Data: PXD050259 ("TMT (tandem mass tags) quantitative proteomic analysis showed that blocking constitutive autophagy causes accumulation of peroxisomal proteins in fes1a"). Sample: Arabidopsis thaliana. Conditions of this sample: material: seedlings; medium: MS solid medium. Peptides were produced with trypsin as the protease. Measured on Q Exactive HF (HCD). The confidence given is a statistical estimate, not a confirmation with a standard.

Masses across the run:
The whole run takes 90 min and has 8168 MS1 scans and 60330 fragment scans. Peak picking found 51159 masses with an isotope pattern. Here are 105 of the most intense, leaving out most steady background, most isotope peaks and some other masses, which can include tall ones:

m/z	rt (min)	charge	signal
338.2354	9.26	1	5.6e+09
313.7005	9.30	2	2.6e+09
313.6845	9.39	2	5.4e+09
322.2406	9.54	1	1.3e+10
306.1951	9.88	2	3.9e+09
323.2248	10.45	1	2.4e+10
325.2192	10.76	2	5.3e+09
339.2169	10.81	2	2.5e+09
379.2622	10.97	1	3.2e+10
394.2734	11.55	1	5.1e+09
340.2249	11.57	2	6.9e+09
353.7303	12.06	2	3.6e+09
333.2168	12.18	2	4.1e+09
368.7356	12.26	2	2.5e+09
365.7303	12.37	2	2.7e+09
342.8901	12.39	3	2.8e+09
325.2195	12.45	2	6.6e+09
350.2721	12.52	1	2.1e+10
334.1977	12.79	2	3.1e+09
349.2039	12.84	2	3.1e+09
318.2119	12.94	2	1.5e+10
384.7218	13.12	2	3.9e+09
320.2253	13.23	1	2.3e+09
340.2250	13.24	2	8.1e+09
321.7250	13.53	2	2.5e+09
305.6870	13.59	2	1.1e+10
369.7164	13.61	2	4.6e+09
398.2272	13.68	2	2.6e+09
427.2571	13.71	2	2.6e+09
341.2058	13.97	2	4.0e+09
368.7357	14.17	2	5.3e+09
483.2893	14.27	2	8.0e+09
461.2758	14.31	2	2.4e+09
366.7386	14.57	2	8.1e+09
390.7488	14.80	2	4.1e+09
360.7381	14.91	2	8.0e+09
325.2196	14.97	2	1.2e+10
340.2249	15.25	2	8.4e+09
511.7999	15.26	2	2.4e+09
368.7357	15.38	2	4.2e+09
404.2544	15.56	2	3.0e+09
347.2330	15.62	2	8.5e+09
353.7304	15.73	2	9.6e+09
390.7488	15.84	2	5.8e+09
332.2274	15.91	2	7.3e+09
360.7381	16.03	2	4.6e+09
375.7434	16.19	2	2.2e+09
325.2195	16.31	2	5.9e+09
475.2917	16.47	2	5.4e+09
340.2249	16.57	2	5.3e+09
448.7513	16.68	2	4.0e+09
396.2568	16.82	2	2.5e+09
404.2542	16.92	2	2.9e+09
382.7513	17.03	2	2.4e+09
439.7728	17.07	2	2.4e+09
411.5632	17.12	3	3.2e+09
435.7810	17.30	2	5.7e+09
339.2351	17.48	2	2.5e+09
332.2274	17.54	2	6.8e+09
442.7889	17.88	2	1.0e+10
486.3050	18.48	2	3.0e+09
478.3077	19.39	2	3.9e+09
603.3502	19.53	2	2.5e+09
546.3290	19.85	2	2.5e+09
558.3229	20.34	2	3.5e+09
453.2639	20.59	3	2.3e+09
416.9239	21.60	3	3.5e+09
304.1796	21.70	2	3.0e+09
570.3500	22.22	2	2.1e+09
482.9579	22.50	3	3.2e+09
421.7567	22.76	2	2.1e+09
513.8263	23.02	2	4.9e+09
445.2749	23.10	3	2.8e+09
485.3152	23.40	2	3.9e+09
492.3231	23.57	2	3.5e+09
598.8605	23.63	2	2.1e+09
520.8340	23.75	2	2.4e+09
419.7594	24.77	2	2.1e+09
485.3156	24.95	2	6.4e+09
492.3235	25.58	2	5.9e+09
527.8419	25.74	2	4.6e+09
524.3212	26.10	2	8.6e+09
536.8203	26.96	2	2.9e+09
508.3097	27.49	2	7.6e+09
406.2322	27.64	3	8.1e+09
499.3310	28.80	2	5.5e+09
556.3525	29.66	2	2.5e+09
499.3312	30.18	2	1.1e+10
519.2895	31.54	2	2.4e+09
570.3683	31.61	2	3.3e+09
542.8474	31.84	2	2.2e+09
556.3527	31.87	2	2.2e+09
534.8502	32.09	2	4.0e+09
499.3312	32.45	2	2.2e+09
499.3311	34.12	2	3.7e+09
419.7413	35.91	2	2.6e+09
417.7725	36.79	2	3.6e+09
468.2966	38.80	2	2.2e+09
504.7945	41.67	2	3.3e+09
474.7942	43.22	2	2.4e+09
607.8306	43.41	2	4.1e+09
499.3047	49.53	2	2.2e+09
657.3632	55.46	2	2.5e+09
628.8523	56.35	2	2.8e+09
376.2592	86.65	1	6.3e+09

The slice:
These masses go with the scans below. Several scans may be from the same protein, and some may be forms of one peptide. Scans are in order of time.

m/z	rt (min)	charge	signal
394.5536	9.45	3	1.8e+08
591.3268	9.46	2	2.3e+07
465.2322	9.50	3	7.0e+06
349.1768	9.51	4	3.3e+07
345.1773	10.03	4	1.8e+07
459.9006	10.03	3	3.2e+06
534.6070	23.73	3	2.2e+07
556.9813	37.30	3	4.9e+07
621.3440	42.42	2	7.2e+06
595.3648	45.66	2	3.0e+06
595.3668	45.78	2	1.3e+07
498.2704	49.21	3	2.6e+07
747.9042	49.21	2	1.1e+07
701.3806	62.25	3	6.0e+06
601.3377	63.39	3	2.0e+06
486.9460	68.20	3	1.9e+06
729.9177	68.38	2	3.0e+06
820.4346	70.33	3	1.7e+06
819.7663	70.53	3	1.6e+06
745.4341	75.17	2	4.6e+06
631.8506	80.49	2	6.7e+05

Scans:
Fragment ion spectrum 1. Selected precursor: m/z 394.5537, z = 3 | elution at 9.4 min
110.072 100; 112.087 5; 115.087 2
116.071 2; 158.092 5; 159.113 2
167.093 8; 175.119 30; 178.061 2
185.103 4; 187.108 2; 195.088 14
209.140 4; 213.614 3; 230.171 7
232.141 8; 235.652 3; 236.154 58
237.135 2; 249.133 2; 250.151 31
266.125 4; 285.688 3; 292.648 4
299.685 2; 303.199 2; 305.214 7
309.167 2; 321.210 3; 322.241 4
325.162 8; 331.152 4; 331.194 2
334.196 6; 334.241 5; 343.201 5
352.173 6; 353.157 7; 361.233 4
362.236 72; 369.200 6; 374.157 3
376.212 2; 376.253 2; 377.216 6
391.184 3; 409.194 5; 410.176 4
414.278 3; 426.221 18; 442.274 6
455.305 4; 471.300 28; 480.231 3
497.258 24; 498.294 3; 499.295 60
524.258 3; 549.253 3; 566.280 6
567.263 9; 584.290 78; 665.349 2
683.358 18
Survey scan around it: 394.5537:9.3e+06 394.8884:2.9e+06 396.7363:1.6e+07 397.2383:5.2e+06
Hits: {"[TMTpro]-GHVSAGHGR": "99%"}
Protein: Large ribosomal subunit protein uL15y (RPL27AB, Q9LR33) (or a close relative)
Fragment annotation: y1 at 175.12; y2 at 232.14; y3 at 369.20; y3^2 at 185.10; y4 at 426.22; y4^2 at 213.61; y5 at 497.26; y5^2 at 249.13; y6 at 584.29; y6^2 at 292.65; y7 at 683.36; b1 at 362.24; b2 at 499.30; b2^2 at 250.15; b3^2 at 299.69; b4^2 at 343.20; y1-NH3 at 158.09; y3-NH3 at 352.17; y4-NH3 at 409.19; y5-NH3 at 480.23; y6-H2O at 566.28; y6-NH3 at 567.26; y7-H2O at 665.35; b4-H2O^2 at 334.20; a1 at 334.24; a2 at 471.30; int. VS-CO at 159.11; int. GH-CO at 167.09; int. VS at 187.11; int. GH at 195.09; int. HV-CO at 209.14; int. HV at 237.14; int. AGH at 266.13; int. SAGH at 353.16; immonium H at 110.07; immonium R-NH3 at 112.09; intact tag at 305.21

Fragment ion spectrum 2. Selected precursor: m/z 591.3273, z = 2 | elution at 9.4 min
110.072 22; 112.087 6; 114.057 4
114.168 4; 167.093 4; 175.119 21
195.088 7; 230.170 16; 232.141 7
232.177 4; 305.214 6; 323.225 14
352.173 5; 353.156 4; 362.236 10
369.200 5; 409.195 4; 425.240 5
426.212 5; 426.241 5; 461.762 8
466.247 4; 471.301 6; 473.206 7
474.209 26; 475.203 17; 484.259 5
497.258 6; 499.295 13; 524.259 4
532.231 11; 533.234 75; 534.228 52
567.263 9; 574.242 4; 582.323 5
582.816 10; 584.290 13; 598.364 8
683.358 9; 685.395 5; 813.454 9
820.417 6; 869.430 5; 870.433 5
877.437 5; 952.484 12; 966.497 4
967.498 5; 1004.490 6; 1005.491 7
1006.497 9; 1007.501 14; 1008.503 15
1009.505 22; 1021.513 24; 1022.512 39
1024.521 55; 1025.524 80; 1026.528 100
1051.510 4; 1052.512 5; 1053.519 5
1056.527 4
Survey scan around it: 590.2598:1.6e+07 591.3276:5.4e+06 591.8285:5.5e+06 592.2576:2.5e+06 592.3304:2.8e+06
Same neutral mass as scan 1, in a different charge state and at about the same time. The peaks in common include that scan's b1, b2, y1, y2, y3, y5, y6 and y7.
Hits: {"[TMTpro]-GHVSAGHGR": "99%"}
Protein: Large ribosomal subunit protein uL15y (RPL27AB, Q9LR33) (or a close relative)
Fragment annotation: y1 at 175.12; y2 at 232.14; y3 at 369.20; y5 at 497.26; y6 at 584.29; y7 at 683.36; y8 at 820.42; b1 at 362.24; b2 at 499.30; b3 at 598.36; b4 at 685.40; b6 at 813.45; y3-NH3 at 352.17; y4-NH3 at 409.20; y6-NH3 at 567.26; a2 at 471.30; precursor-H2O^2 at 582.32; precursor-NH3^2 at 582.82; immonium H at 110.07; immonium R-NH3 at 112.09; intact tag at 305.21

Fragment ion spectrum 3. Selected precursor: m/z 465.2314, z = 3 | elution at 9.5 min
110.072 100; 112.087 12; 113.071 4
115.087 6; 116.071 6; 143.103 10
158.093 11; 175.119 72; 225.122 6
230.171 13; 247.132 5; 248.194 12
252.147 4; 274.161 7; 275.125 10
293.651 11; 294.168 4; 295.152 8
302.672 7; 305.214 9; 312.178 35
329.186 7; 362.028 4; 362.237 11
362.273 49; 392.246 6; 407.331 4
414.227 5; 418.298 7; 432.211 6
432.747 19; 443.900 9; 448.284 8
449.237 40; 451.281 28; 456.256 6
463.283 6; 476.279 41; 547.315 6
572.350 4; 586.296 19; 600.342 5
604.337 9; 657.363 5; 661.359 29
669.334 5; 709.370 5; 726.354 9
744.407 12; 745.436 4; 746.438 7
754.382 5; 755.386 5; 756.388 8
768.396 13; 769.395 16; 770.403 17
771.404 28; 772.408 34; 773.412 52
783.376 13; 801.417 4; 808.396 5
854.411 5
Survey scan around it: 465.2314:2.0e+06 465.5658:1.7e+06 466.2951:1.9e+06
Hits: {"[TMTpro]-GNAGGM[Oxidation]HHHR": "99%"}
Protein: Large ribosomal subunit protein uL15y (RPL27AB, Q9LR33) (or a close relative)
Fragment annotation: y1 at 175.12; y2 at 312.18; y3 at 449.24; y3^2 at 225.12; y4 at 586.30; y4^2 at 293.65; b1 at 362.24; b2 at 476.28; b3 at 547.32; b4 at 604.34; b5 at 661.36; b6 at 808.40; y1-NH3 at 158.09; y2-H2O at 294.17; y2-NH3 at 295.15; y3-NH3 at 432.21; y5-CH4SO at 669.33; y6-CH4SO at 726.35; y7-CH4SO at 783.38; y8-CH4SO at 854.41; a2 at 448.28; precursor-CH4SO^3 at 443.90; int. HH-CO at 247.13; int. HH at 275.13; immonium H at 110.07; immonium R-NH3 at 112.09; intact tag at 305.21

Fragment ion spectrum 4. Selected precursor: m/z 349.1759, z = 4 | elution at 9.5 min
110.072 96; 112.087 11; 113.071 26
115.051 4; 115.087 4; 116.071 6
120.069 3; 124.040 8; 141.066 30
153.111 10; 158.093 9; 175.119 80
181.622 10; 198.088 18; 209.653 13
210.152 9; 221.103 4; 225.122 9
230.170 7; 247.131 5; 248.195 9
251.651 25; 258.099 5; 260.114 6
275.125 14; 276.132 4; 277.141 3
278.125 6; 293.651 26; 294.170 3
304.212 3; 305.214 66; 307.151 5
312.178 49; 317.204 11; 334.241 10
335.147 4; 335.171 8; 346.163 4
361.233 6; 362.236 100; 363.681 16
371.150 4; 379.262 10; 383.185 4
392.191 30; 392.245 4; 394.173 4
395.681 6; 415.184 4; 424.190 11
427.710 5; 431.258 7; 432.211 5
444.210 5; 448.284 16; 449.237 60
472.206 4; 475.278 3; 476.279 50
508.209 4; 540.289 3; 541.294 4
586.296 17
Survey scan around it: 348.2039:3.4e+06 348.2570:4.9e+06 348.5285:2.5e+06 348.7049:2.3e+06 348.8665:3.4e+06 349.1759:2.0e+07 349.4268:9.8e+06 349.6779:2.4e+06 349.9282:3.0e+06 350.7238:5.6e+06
The same neutral mass as scan 3, at another charge and at about the same time. The peaks in common include that scan's b1, b2, y1, y2, y3, y3^2, y4 and y4^2.
Hits: {"[TMTpro]-GNAGGM[Oxidation]HHHR": "99%"}
Protein: Large ribosomal subunit protein uL15y (RPL27AB, Q9LR33) (or a close relative)
Fragment annotation: y1 at 175.12; y2 at 312.18; y3 at 449.24; y3^2 at 225.12; y4 at 586.30; y4^2 at 293.65; y6^2 at 395.68; y7^2 at 424.19; b1 at 362.24; b2 at 476.28; y1-NH3 at 158.09; y2-H2O at 294.17; y3-NH3 at 432.21; y6-CH4SO^2 at 363.68; y7-CH4SO^2 at 392.19; a1 at 334.24; a2 at 448.28; int. GG at 115.05; int. HH-CO at 247.13; int. HH at 275.13; immonium H at 110.07; immonium R-NH3 at 112.09; intact tag at 305.21

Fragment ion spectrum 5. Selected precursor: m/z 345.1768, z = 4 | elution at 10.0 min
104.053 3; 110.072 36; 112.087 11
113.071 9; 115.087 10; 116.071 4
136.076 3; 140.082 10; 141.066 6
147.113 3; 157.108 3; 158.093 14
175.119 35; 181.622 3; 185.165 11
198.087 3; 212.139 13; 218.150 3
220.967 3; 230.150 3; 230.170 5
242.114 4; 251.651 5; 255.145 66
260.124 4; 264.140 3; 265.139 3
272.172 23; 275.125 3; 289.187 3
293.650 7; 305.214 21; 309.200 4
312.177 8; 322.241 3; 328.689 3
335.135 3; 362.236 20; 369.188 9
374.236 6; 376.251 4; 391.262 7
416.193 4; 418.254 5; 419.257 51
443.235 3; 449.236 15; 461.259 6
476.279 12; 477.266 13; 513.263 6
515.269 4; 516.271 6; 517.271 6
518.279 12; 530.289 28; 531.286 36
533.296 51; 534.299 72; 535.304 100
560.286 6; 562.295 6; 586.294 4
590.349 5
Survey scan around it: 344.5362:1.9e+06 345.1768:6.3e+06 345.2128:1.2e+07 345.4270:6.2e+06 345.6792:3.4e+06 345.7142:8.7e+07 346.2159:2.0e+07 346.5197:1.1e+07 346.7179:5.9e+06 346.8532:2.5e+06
Compared with scan 3, this peptide measures about 15.99 Da lighter. Shared peaks include that scan's b1, b2, y1, y2, y3, y4 and y4^2.
Hits: {"[TMTpro]-GNAGGMHHHR": "99%"}
Protein: Large ribosomal subunit protein uL15y (RPL27AB, Q9LR33) (or a close relative)
Fragment annotation: y1 at 175.12; y2 at 312.18; y3 at 449.24; y4 at 586.29; y4^2 at 293.65; y7^2 at 416.19; b1 at 362.24; b2 at 476.28; y1-H2O at 157.11; y1-NH3 at 158.09; b3-NH3 at 530.29; immonium M at 104.05; immonium H at 110.07; immonium R-NH3 at 112.09; intact tag at 305.21

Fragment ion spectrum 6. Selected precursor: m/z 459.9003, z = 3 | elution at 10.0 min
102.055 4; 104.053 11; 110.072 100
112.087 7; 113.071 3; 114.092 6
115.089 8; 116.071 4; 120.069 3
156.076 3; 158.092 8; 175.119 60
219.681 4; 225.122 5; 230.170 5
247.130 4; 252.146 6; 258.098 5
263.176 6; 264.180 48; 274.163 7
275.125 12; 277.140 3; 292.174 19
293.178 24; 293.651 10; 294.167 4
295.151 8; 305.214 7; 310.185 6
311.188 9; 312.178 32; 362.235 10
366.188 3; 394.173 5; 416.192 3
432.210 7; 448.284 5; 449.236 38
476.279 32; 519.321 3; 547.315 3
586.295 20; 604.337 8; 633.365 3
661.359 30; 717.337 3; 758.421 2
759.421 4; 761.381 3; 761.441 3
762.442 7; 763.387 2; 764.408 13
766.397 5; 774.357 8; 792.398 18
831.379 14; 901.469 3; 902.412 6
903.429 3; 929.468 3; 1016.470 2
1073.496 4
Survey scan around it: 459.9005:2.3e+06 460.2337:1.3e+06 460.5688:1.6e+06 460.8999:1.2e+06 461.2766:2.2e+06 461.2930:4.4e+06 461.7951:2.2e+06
The same neutral mass as scan 5, at another charge and at about the same time. The peaks in common include that scan's b1, b2, y1, y2, y3, y4, y4^2 and y7^2.
Hits: {"[TMTpro]-GNAGGMHHHR": "99%"}
Protein: Large ribosomal subunit protein uL15y (RPL27AB, Q9LR33) (or a close relative)
Fragment annotation: y1 at 175.12; y2 at 312.18; y3 at 449.24; y3^2 at 225.12; y4 at 586.30; y4^2 at 293.65; y5 at 717.34; y6 at 774.36; y7 at 831.38; y7^2 at 416.19; y8 at 902.41; b1 at 362.24; b2 at 476.28; b3 at 547.32; b4 at 604.34; b5 at 661.36; b6 at 792.40; y1-NH3 at 158.09; y2-H2O at 294.17; y2-NH3 at 295.15; y3-NH3 at 432.21; a2 at 448.28; a3 at 519.32; a5 at 633.37; a6 at 764.41; int. HH-CO at 247.13; int. HH at 275.13; immonium M at 104.05; immonium H at 110.07; immonium R-NH3 at 112.09; intact tag at 305.21

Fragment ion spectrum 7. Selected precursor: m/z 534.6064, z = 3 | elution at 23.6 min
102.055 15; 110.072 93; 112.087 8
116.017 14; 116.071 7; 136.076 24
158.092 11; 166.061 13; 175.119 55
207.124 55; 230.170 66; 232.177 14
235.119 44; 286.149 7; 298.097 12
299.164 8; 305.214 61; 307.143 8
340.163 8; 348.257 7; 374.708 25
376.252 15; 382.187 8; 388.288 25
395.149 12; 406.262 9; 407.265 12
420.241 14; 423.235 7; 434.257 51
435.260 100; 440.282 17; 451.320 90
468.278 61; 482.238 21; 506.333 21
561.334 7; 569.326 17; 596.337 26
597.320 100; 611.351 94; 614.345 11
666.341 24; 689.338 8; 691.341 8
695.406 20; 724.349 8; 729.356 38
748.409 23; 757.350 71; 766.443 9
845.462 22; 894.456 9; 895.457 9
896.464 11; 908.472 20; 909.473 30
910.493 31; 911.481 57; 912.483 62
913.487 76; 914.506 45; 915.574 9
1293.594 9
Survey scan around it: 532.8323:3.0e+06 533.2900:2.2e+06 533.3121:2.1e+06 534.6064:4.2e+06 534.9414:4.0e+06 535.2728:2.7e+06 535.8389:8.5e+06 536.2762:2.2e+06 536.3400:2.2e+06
Hits: {"[TMTpro]-YEC[Carbamidomethyl]PHC[Carbamidomethyl]K[TMTpro]": "99%"}
Protein: Protein METHYLENE BLUE SENSITIVITY 1 (MBS1, Q9M8S0) (or a close relative)
Fragment annotation: y1 at 451.32; y2 at 611.35; y3 at 748.41; y3^2 at 374.71; y4 at 845.46; y4^2 at 423.24; b1 at 468.28; b2 at 597.32; b3 at 757.35; a1 at 440.28; a2 at 569.33; a3 at 729.36; int. C[Carbamidomethyl]PH at 395.15; immonium E at 102.06; immonium H at 110.07; immonium Y at 136.08; intact tag at 305.21

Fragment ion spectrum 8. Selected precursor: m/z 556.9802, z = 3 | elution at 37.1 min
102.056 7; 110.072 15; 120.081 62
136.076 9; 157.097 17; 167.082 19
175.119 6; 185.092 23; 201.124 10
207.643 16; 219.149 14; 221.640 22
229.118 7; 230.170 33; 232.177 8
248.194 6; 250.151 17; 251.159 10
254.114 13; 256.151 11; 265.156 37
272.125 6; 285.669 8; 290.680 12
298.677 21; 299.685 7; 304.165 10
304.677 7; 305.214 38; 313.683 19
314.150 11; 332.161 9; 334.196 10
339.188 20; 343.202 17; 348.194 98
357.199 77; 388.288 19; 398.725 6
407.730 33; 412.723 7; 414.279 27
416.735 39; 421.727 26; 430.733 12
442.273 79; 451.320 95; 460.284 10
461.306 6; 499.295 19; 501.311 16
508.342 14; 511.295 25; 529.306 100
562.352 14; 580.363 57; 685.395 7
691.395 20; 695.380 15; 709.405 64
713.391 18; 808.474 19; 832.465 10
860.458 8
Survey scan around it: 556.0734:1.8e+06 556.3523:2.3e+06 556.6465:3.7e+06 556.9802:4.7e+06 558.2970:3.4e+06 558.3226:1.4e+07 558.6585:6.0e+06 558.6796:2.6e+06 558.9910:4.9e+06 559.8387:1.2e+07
Hits: {"[TMTpro]-HSPSFVEEK[TMTpro] at M+1": "99%"}
Protein: Methylesterase 2 (MES2, O80476)
Fragment annotation: y1 at 451.32; y2 at 580.36; y3 at 709.41; y4 at 808.47; b1 at 442.27; b1^2 at 221.64; b2 at 529.31; b2^2 at 265.16; b3^2 at 313.68; b4 at 713.39; b4^2 at 357.20; b5 at 860.46; b5^2 at 430.73; y2-H2O at 562.35; y3-H2O at 691.40; b2-H2O at 511.30; b2-H2O^2 at 256.15; b3-H2O^2 at 304.68; b4-H2O at 695.38; b4-H2O^2 at 348.19; b5-H2O^2 at 421.73; a1 at 414.28; a2 at 501.31; a4 at 685.40; a5 at 832.47; int. SP-CO at 157.10; int. SP-H2O at 167.08; int. SP at 185.09; int. VE-CO at 201.12; int. VE at 229.12; int. SPS-H2O at 254.11; int. SPS at 272.13; int. PSF-H2O at 314.15; int. PSF at 332.16; immonium E at 102.06; immonium H at 110.07; immonium F at 120.08; intact tag at 305.21

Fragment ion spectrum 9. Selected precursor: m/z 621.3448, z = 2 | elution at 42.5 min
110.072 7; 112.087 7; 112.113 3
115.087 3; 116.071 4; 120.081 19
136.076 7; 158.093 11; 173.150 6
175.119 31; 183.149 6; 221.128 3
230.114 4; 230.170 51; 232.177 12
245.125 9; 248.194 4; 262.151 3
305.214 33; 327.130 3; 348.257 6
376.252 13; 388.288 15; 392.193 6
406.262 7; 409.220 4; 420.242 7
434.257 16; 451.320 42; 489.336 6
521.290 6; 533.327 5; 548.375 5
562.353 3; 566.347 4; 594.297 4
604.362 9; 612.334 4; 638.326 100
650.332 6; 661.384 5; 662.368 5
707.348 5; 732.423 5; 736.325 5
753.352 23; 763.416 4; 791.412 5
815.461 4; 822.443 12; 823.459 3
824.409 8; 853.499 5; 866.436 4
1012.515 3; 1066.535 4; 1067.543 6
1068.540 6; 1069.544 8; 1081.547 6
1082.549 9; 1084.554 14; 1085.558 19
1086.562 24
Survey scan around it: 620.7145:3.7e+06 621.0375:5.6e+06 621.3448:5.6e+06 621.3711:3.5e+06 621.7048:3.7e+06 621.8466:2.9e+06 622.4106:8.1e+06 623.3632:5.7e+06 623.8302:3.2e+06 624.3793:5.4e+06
Hits: {"[TMTpro]-ALN[Deamidated]GATFSR": "99%"}
Protein: Nuclear pore complex protein GP210 (GB210, F4KHD8)
Fragment annotation: y1 at 175.12; y2 at 262.15; y3 at 409.22; y6 at 638.33; y7 at 753.35; y8 at 866.44; b1 at 376.25; b2 at 489.34; b3 at 604.36; b4 at 661.38; b5 at 732.42; y1-NH3 at 158.09; y2-NH3 at 245.13; y3-NH3 at 392.19; y7-NH3 at 736.33; b6-H2O at 815.46; a1 at 348.26; precursor-H2O^2 at 612.33; int. GAT at 230.11; immonium R-NH3 at 112.09; immonium F at 120.08; intact tag at 305.21

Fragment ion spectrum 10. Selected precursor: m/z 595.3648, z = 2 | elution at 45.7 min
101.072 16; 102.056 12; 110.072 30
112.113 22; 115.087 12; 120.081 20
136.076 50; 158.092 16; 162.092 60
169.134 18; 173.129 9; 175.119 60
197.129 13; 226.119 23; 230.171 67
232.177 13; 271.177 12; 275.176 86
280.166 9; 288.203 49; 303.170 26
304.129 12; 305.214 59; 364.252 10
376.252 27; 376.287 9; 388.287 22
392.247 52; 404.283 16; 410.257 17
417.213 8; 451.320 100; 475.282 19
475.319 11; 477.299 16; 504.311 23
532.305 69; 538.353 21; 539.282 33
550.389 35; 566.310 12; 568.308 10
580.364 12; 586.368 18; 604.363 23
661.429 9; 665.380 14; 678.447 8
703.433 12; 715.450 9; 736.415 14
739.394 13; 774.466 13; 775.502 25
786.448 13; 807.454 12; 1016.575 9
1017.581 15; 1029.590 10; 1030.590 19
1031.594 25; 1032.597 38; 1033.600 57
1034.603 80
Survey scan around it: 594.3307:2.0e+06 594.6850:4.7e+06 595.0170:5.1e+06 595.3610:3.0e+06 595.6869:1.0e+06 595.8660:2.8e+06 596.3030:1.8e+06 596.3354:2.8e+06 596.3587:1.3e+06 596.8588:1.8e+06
Hits: {"[TMTpro]-VAEVAQIR": "99%"}
Protein: Nuclear pore complex protein GP210 (GB210, F4KHD8)
Fragment annotation: y1 at 175.12; y2 at 288.20; y5 at 586.37; y7 at 786.45; b1 at 404.28; b2 at 475.32; b3 at 604.36; b4 at 703.43; b5 at 774.47; y1-NH3 at 158.09; y2-NH3 at 271.18; a1 at 376.29; immonium Q at 101.07; immonium E at 102.06; intact tag at 305.21

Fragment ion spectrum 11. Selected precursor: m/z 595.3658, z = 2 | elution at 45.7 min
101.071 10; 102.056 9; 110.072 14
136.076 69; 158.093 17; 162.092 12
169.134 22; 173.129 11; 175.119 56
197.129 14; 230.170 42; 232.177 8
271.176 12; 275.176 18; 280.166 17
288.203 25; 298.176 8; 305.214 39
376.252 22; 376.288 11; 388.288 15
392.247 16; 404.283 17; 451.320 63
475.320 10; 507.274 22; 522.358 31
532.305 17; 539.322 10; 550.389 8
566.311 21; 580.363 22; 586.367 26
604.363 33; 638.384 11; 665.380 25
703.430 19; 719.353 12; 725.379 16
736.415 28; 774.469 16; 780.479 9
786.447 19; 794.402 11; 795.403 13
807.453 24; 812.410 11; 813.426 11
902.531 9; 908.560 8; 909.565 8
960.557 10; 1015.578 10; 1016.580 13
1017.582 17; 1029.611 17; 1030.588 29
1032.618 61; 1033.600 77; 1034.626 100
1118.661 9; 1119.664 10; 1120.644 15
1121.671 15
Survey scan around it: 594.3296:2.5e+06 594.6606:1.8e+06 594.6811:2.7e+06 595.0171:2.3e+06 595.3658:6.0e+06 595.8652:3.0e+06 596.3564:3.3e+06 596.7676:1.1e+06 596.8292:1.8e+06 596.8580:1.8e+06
Same precursor as scan 10 and at about the same time. The peaks in common include scan 10's b2, b3, b4, b5, y1, y2, y5 and y7.
Hits: {"[TMTpro]-VAEVAQIR": "99%"}
Protein: Nuclear pore complex protein GP210 (GB210, F4KHD8)
Fragment annotation: y1 at 175.12; y2 at 288.20; y5 at 586.37; y7 at 786.45; b1 at 404.28; b2 at 475.32; b3 at 604.36; b4 at 703.43; b5 at 774.47; b6 at 902.53; y1-NH3 at 158.09; y2-NH3 at 271.18; a1 at 376.29; immonium Q at 101.07; immonium E at 102.06; intact tag at 305.21

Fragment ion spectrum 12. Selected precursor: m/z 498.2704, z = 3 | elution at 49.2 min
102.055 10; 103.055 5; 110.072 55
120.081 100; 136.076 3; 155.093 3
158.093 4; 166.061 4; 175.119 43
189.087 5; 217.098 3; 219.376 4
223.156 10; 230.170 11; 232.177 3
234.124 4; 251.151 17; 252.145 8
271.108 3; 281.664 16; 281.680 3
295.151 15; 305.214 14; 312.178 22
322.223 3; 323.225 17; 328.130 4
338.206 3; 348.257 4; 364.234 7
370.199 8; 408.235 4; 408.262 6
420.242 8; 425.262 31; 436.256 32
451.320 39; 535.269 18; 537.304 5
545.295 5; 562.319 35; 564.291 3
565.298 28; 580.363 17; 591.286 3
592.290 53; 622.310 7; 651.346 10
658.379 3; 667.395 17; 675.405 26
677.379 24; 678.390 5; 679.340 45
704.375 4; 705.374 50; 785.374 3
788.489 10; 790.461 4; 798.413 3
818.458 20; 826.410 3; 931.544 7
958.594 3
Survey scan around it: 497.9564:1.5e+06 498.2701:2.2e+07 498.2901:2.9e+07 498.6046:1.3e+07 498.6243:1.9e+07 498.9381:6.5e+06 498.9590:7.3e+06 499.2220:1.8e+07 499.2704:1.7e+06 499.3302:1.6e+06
Hits: {"[TMTpro]-MENFSEK[TMTpro]": "98%"}
Protein: Methylesterase 2 (MES2, O80476)
Fragment annotation: y1 at 451.32; y2 at 580.36; y3 at 667.40; b1 at 436.26; b2 at 565.30; b3 at 679.34; b4 at 826.41; y2-H2O^2 at 281.68; a1 at 408.26; a2 at 537.30; a3 at 651.35; a4 at 798.41; immonium E at 102.06; immonium F at 120.08; intact tag at 305.21

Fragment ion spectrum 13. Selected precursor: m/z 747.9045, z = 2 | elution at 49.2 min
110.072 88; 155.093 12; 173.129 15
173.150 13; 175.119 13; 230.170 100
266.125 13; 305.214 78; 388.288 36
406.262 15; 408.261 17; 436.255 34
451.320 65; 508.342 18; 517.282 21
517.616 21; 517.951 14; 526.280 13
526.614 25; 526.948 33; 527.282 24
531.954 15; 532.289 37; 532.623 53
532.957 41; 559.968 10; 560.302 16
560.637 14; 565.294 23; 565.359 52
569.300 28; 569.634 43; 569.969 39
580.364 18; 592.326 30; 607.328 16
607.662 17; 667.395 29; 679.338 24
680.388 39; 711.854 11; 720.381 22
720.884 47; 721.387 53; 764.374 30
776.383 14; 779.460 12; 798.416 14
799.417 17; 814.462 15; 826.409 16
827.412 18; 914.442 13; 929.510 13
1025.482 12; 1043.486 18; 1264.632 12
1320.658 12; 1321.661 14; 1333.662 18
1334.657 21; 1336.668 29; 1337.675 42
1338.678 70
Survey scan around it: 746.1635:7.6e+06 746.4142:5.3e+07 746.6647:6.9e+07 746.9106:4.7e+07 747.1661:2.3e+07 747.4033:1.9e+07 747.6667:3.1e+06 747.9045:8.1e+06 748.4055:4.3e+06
Hits: {"[TMTpro]-MENFSEK[TMTpro] at M+2": "80%"}
Protein: Methylesterase 2 (MES2, O80476), if the peptide is right
Fragment annotation: y1 at 451.32; y2 at 580.36; y3 at 667.40; y4 at 814.46; b1 at 436.26; b2 at 565.29; b3 at 679.34; b4 at 826.41; a1 at 408.26; a4 at 798.42; intact tag at 305.21; a4 iso1 at 799.42; b4 iso1 at 827.41

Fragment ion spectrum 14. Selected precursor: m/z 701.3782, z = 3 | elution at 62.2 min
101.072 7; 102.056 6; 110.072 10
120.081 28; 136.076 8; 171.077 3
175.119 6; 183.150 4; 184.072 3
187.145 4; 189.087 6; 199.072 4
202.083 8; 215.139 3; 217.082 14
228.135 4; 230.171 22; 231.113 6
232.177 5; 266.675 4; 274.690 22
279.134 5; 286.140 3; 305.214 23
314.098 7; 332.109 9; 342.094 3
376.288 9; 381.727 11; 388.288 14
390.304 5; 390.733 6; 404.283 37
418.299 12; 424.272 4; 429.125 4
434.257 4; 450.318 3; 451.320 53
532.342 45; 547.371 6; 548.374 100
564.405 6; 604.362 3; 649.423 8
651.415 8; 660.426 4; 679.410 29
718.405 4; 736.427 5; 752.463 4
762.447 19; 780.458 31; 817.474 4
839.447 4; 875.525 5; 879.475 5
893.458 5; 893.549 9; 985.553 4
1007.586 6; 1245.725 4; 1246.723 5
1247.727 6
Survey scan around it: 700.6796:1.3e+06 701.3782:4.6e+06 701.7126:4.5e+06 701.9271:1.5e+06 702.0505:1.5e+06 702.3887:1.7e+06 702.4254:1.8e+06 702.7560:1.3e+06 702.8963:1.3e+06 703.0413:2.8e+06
Hits: {"[TMTpro]-VQFTLNSEDDTPK[TMTpro]": "99%"}
Protein: Nuclear pore complex protein GP210 (GB210, F4KHD8)
Fragment annotation: y1 at 451.32; y2 at 548.37; y2^2 at 274.69; y3 at 649.42; y5 at 879.48; b1 at 404.28; b2 at 532.34; b3 at 679.41; b4 at 780.46; b5 at 893.55; b6 at 1007.59; b4-H2O at 762.45; b5-H2O at 875.53; a1 at 376.29; a3 at 651.42; a4 at 752.46; int. NS-H2O at 184.07; int. TL-CO at 187.15; int. SE-CO at 189.09; int. SE-H2O at 199.07; int. NS at 202.08; int. TL at 215.14; int. SE at 217.08; int. LN at 228.14; int. SED-H2O at 314.10; int. SED at 332.11; immonium Q at 101.07; immonium E at 102.06; immonium F at 120.08; intact tag at 305.21

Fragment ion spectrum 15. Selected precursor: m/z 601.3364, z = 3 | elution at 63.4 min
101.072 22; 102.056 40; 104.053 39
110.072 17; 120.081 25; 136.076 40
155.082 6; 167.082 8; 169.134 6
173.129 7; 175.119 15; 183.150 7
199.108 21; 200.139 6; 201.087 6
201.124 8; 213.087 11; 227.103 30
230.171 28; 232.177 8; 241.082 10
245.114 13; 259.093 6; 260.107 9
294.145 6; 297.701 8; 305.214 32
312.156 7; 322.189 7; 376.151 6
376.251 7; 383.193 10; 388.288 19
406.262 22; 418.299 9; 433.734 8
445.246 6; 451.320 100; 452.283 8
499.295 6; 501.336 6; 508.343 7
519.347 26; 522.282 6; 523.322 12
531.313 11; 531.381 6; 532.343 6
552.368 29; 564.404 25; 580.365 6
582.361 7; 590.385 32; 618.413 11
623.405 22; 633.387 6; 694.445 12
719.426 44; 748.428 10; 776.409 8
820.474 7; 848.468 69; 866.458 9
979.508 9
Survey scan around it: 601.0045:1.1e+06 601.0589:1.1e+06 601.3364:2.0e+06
Hits: {"[TMTpro]-TLAEEMQAATK[TMTpro] at M+1": "75%", "[TMTpro]-TLAEEMQ[Deamidated]AATK[TMTpro]": "25%"}
A deamidated peptide is hard to tell from a heavier isotope of the unmodified one.
Protein: Formin-like protein 14 (FH14, Q9C6S1)
Fragment annotation, taking the likeliest candidate: y1 at 451.32; y2 at 552.37; y3 at 623.41; y4 at 694.45; b1 at 406.26; b2 at 519.35; b3 at 590.39; b4 at 719.43; b5 at 848.47; b6 at 979.51; b2-H2O at 501.34; a5 at 820.47; immonium Q at 101.07; immonium E at 102.06; immonium M at 104.05; intact tag at 305.21

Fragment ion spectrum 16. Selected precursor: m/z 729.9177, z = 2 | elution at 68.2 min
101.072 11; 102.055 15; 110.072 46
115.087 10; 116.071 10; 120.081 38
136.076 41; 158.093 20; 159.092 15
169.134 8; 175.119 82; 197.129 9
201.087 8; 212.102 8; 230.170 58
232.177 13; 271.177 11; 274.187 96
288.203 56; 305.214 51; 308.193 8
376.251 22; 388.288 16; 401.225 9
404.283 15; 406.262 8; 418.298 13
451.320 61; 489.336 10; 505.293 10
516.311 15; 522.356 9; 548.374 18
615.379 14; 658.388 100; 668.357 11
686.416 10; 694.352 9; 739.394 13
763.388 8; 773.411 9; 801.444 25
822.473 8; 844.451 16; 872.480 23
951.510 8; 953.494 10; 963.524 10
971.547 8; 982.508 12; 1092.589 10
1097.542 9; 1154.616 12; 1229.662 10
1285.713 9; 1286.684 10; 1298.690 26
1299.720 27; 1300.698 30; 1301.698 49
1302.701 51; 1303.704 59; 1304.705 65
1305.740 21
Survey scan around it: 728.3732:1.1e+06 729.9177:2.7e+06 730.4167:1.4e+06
Hits: {"[TMTpro]-PNVADAVAELR": "99%"}
Protein: Photosystem II repair protein PSB27-H1, chloroplastic (PSB27-1, Q9LR64)
Fragment annotation: y1 at 175.12; y2 at 288.20; y6 at 658.39; y7 at 773.41; y8 at 844.45; b2 at 516.31; b3 at 615.38; b4 at 686.42; b5 at 801.44; b6 at 872.48; b7 at 971.55; y1-NH3 at 158.09; y2-NH3 at 271.18; immonium E at 102.06; intact tag at 305.21

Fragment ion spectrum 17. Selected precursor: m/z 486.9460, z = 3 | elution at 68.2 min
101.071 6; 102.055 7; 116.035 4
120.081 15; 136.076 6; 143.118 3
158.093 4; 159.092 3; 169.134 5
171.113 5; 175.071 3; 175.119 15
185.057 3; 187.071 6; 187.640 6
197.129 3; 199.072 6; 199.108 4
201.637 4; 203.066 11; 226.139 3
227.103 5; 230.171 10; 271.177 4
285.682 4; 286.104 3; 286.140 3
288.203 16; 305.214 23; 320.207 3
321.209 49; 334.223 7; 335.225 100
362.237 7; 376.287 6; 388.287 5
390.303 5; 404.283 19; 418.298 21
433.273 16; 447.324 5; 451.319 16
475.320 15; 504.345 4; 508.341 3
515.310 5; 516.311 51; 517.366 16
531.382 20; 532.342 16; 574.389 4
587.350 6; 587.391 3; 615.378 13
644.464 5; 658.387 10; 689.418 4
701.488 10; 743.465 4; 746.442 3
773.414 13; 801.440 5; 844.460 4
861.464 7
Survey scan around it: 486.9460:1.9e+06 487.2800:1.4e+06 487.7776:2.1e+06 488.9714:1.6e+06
The same neutral mass as scan 16, at another charge and at about the same time. Recurring here: that scan's b2, b3, b5, y1, y2, y6 and y7.
Hits: {"[TMTpro]-PNVADAVAELR": "99%"}
Protein: Photosystem II repair protein PSB27-H1, chloroplastic (PSB27-1, Q9LR64)
Fragment annotation: y1 at 175.12; y2 at 288.20; y5 at 587.35; y6 at 658.39; y7 at 773.41; b2 at 516.31; b3 at 615.38; b5 at 801.44; y1-NH3 at 158.09; y2-NH3 at 271.18; int. VAD at 286.14; immonium E at 102.06; intact tag at 305.21

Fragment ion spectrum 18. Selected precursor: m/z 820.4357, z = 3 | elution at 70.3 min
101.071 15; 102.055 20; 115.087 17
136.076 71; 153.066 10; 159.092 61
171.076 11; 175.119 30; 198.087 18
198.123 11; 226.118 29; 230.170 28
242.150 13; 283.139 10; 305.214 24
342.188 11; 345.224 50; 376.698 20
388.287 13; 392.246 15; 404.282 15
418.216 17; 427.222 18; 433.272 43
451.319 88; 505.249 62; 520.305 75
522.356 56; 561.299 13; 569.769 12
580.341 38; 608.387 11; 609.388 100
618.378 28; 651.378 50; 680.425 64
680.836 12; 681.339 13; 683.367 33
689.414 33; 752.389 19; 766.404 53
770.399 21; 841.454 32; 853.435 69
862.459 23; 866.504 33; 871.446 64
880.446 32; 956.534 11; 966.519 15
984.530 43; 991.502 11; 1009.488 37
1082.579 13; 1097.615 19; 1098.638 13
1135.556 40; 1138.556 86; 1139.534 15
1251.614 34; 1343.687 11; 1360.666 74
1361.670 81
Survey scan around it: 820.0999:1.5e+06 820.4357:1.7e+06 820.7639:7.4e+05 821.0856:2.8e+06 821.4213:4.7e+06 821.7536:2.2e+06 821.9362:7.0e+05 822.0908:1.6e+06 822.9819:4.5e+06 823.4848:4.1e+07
Hits: {"[TMTpro]-SQYSTLLPQGSESTLTDAVR at M+2": "99%"}
Protein: Nuclear pore complex protein GP210 (GB210, F4KHD8)
Fragment annotation: y1 at 175.12; y3 at 345.22; y5 at 561.30; y8 at 862.46; y9 at 991.50; y11 at 1135.56; y13 at 1360.67; y13^2 at 680.84; b1 at 392.25; b2 at 520.31; b3 at 683.37; b4 at 770.40; b5 at 871.45; b6 at 984.53; b7 at 1097.62; b4-H2O at 752.39; b5-H2O at 853.44; b6-H2O at 966.52; a6 at 956.53; int. PQG at 283.14; immonium Q at 101.07; immonium E at 102.06; immonium Y at 136.08; intact tag at 305.21; y13^2 iso1 at 681.34; y13 iso1 at 1361.67

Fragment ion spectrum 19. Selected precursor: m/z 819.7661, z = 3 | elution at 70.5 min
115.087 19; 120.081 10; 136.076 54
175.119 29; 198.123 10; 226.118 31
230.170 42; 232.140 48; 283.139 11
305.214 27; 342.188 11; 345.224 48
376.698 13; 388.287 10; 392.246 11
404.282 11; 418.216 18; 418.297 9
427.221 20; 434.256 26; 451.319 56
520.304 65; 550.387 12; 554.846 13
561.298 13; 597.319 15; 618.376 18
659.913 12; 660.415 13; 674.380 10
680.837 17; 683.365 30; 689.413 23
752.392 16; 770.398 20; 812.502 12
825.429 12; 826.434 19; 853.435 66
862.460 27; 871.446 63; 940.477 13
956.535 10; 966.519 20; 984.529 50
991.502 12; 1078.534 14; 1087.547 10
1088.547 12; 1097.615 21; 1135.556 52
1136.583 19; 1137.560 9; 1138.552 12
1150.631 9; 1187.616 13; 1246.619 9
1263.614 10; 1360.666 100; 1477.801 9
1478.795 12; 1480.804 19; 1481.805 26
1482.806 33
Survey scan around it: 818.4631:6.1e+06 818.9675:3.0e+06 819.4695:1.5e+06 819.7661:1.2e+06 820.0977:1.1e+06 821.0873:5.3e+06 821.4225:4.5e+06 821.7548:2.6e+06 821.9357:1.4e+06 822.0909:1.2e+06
Hits: {"[TMTpro]-SQYSTLLPQGSESTLTDAVR": "99%"}
Protein: Nuclear pore complex protein GP210 (GB210, F4KHD8)
Fragment annotation: y1 at 175.12; y3 at 345.22; y5 at 561.30; y6 at 674.38; y8 at 862.46; y9 at 991.50; y10 at 1078.53; y11 at 1135.56; y12 at 1263.61; y13 at 1360.67; y13^2 at 680.84; b1 at 392.25; b2 at 520.30; b3 at 683.37; b4 at 770.40; b5 at 871.45; b6 at 984.53; b7 at 1097.62; b4-H2O at 752.39; b5-H2O at 853.44; b6-H2O at 966.52; a6 at 956.54; int. PQ-CO at 198.12; int. PQ at 226.12; int. PQG at 283.14; immonium Y at 136.08; intact tag at 305.21

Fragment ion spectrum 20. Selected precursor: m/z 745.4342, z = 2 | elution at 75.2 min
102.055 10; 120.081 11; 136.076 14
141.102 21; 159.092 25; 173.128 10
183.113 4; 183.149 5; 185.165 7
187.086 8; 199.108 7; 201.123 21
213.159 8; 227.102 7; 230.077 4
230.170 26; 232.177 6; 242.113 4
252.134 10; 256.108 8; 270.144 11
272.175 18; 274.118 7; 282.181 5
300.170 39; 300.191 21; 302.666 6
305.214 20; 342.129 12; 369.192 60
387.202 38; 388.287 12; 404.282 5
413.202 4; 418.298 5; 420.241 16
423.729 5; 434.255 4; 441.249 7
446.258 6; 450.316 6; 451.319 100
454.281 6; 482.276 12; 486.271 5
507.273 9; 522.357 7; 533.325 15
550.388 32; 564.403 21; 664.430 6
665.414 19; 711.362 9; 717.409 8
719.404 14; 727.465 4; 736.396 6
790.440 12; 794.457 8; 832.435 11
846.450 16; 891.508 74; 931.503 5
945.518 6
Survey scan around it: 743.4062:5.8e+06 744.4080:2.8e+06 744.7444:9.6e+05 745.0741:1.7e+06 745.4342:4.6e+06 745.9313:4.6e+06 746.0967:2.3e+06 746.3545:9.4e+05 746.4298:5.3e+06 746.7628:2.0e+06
Hits: {"LWSLVPEDVK[TMTpro]": "99%"}
Protein: Large ribosomal subunit protein uL15y (RPL27AB, Q9LR33) (or a close relative)
Fragment annotation: y1 at 451.32; y2 at 550.39; y3 at 665.41; y4 at 794.46; y5 at 891.51; y5^2 at 446.26; b2 at 300.17; b3 at 387.20; b3-H2O at 369.19; b4-H2O at 482.28; a2 at 272.18; int. SL-CO at 173.13; int. SL-H2O at 183.11; int. LV-CO at 185.17; int. PE-CO at 199.11; int. SL at 201.12; int. LV at 213.16; int. PE at 227.10; int. WS-H2O at 256.11; int. WS at 274.12; int. SLV-H2O at 282.18; int. SLV at 300.19; int. PED at 342.13; int. WSLV at 486.27; immonium E at 102.06; immonium W at 159.09; intact tag at 305.21

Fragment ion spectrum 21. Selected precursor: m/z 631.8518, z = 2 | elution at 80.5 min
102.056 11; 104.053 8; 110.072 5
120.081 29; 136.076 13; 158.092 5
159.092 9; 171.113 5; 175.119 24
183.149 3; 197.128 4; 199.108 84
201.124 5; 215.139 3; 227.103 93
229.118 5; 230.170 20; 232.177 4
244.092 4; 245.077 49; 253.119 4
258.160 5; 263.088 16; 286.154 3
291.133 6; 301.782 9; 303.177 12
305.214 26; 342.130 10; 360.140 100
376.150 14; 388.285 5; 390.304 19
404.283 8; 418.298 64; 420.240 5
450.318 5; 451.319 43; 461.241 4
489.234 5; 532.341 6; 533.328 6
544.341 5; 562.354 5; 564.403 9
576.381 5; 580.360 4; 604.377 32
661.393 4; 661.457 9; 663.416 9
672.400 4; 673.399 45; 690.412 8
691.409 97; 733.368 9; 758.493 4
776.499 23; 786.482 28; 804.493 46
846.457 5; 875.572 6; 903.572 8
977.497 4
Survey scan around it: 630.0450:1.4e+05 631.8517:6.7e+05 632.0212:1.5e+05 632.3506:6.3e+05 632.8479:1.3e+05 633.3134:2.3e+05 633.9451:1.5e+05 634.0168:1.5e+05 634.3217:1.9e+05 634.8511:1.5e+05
Hits: {"[TMTpro]-LWSLVPED": "99%"}
Protein: Large ribosomal subunit protein uL15y (RPL27AB, Q9LR33) (or a close relative)
Fragment annotation: y2 at 263.09; y3 at 360.14; b1 at 418.30; b2 at 604.38; b3 at 691.41; b4 at 804.49; y2-H2O at 245.08; y3-H2O at 342.13; b3-H2O at 673.40; b4-H2O at 786.48; a1 at 390.30; a2 at 576.38; a3 at 663.42; a4 at 776.50; int. VP at 197.13; int. PE-CO at 199.11; int. SL at 201.12; int. PE at 227.10; immonium E at 102.06; immonium W at 159.09; intact tag at 305.21

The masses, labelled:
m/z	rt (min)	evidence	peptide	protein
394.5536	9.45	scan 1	[TMTpro]-GHVSAGHGR	RPL27AB (or a close relative)
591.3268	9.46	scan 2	[TMTpro]-GHVSAGHGR	RPL27AB (or a close relative)
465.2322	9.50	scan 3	[TMTpro]-GNAGGM[Oxidation]HHHR	RPL27AB (or a close relative)
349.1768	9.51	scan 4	[TMTpro]-GNAGGM[Oxidation]HHHR	RPL27AB (or a close relative)
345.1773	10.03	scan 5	[TMTpro]-GNAGGMHHHR	RPL27AB (or a close relative)
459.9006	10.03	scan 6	[TMTpro]-GNAGGMHHHR	RPL27AB (or a close relative)
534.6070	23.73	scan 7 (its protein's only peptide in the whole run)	[TMTpro]-YEC[Carbamidomethyl]PHC[Carbamidomethyl]K[TMTpro]	MBS1 (or a close relative) (rests on one peptide)
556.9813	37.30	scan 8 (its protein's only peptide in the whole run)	[TMTpro]-HSPSFVEEK[TMTpro] at M+1	MES2 (rests on one peptide)
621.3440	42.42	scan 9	[TMTpro]-ALN[Deamidated]GATFSR	GB210
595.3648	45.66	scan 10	[TMTpro]-VAEVAQIR	GB210
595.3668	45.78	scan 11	[TMTpro]-VAEVAQIR	GB210
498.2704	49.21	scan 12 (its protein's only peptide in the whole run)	[TMTpro]-MENFSEK[TMTpro]	MES2 (rests on one peptide)
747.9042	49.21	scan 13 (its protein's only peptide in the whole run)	[TMTpro]-MENFSEK[TMTpro] at M+2 (uncertain)	MES2, if the peptide is right (rests on one peptide)
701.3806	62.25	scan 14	[TMTpro]-VQFTLNSEDDTPK[TMTpro]	GB210
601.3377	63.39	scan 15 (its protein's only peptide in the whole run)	[TMTpro]-TLAEEMQAATK[TMTpro] at M+1 (uncertain)	FH14 (rests on one peptide)
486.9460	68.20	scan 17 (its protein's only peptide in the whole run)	[TMTpro]-PNVADAVAELR	PSB27-1 (rests on one peptide)
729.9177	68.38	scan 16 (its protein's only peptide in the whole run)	[TMTpro]-PNVADAVAELR	PSB27-1 (rests on one peptide)
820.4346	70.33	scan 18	[TMTpro]-SQYSTLLPQGSESTLTDAVR at M+2	GB210
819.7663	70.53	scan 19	[TMTpro]-SQYSTLLPQGSESTLTDAVR	GB210
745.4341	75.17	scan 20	LWSLVPEDVK[TMTpro]	RPL27AB (or a close relative)
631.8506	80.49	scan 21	[TMTpro]-LWSLVPED	RPL27AB (or a close relative)

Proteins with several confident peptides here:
- Scans 1, 2, 3, 4, 5, 6, 20 and 21: 4 peptides of Large ribosomal subunit protein uL15y (RPL27AB, Q9LR33). These scans cover residues 13-21, 33-42 and 78-87 of its 146 residues. Each could also come from a close relative.
- Scans 8 and 12: 2 peptides of Methylesterase 2 (MES2, O80476). These scans cover residues 117-125 and 192-198 of its 263 residues. Scan 13 may belong here too.
- Scans 9, 10, 11, 14, 18 and 19: 4 peptides of Nuclear pore complex protein GP210 (GB210, F4KHD8). These scans cover residues 464-476, 580-588, 923-942 and 1432-1439 of its 1923 residues.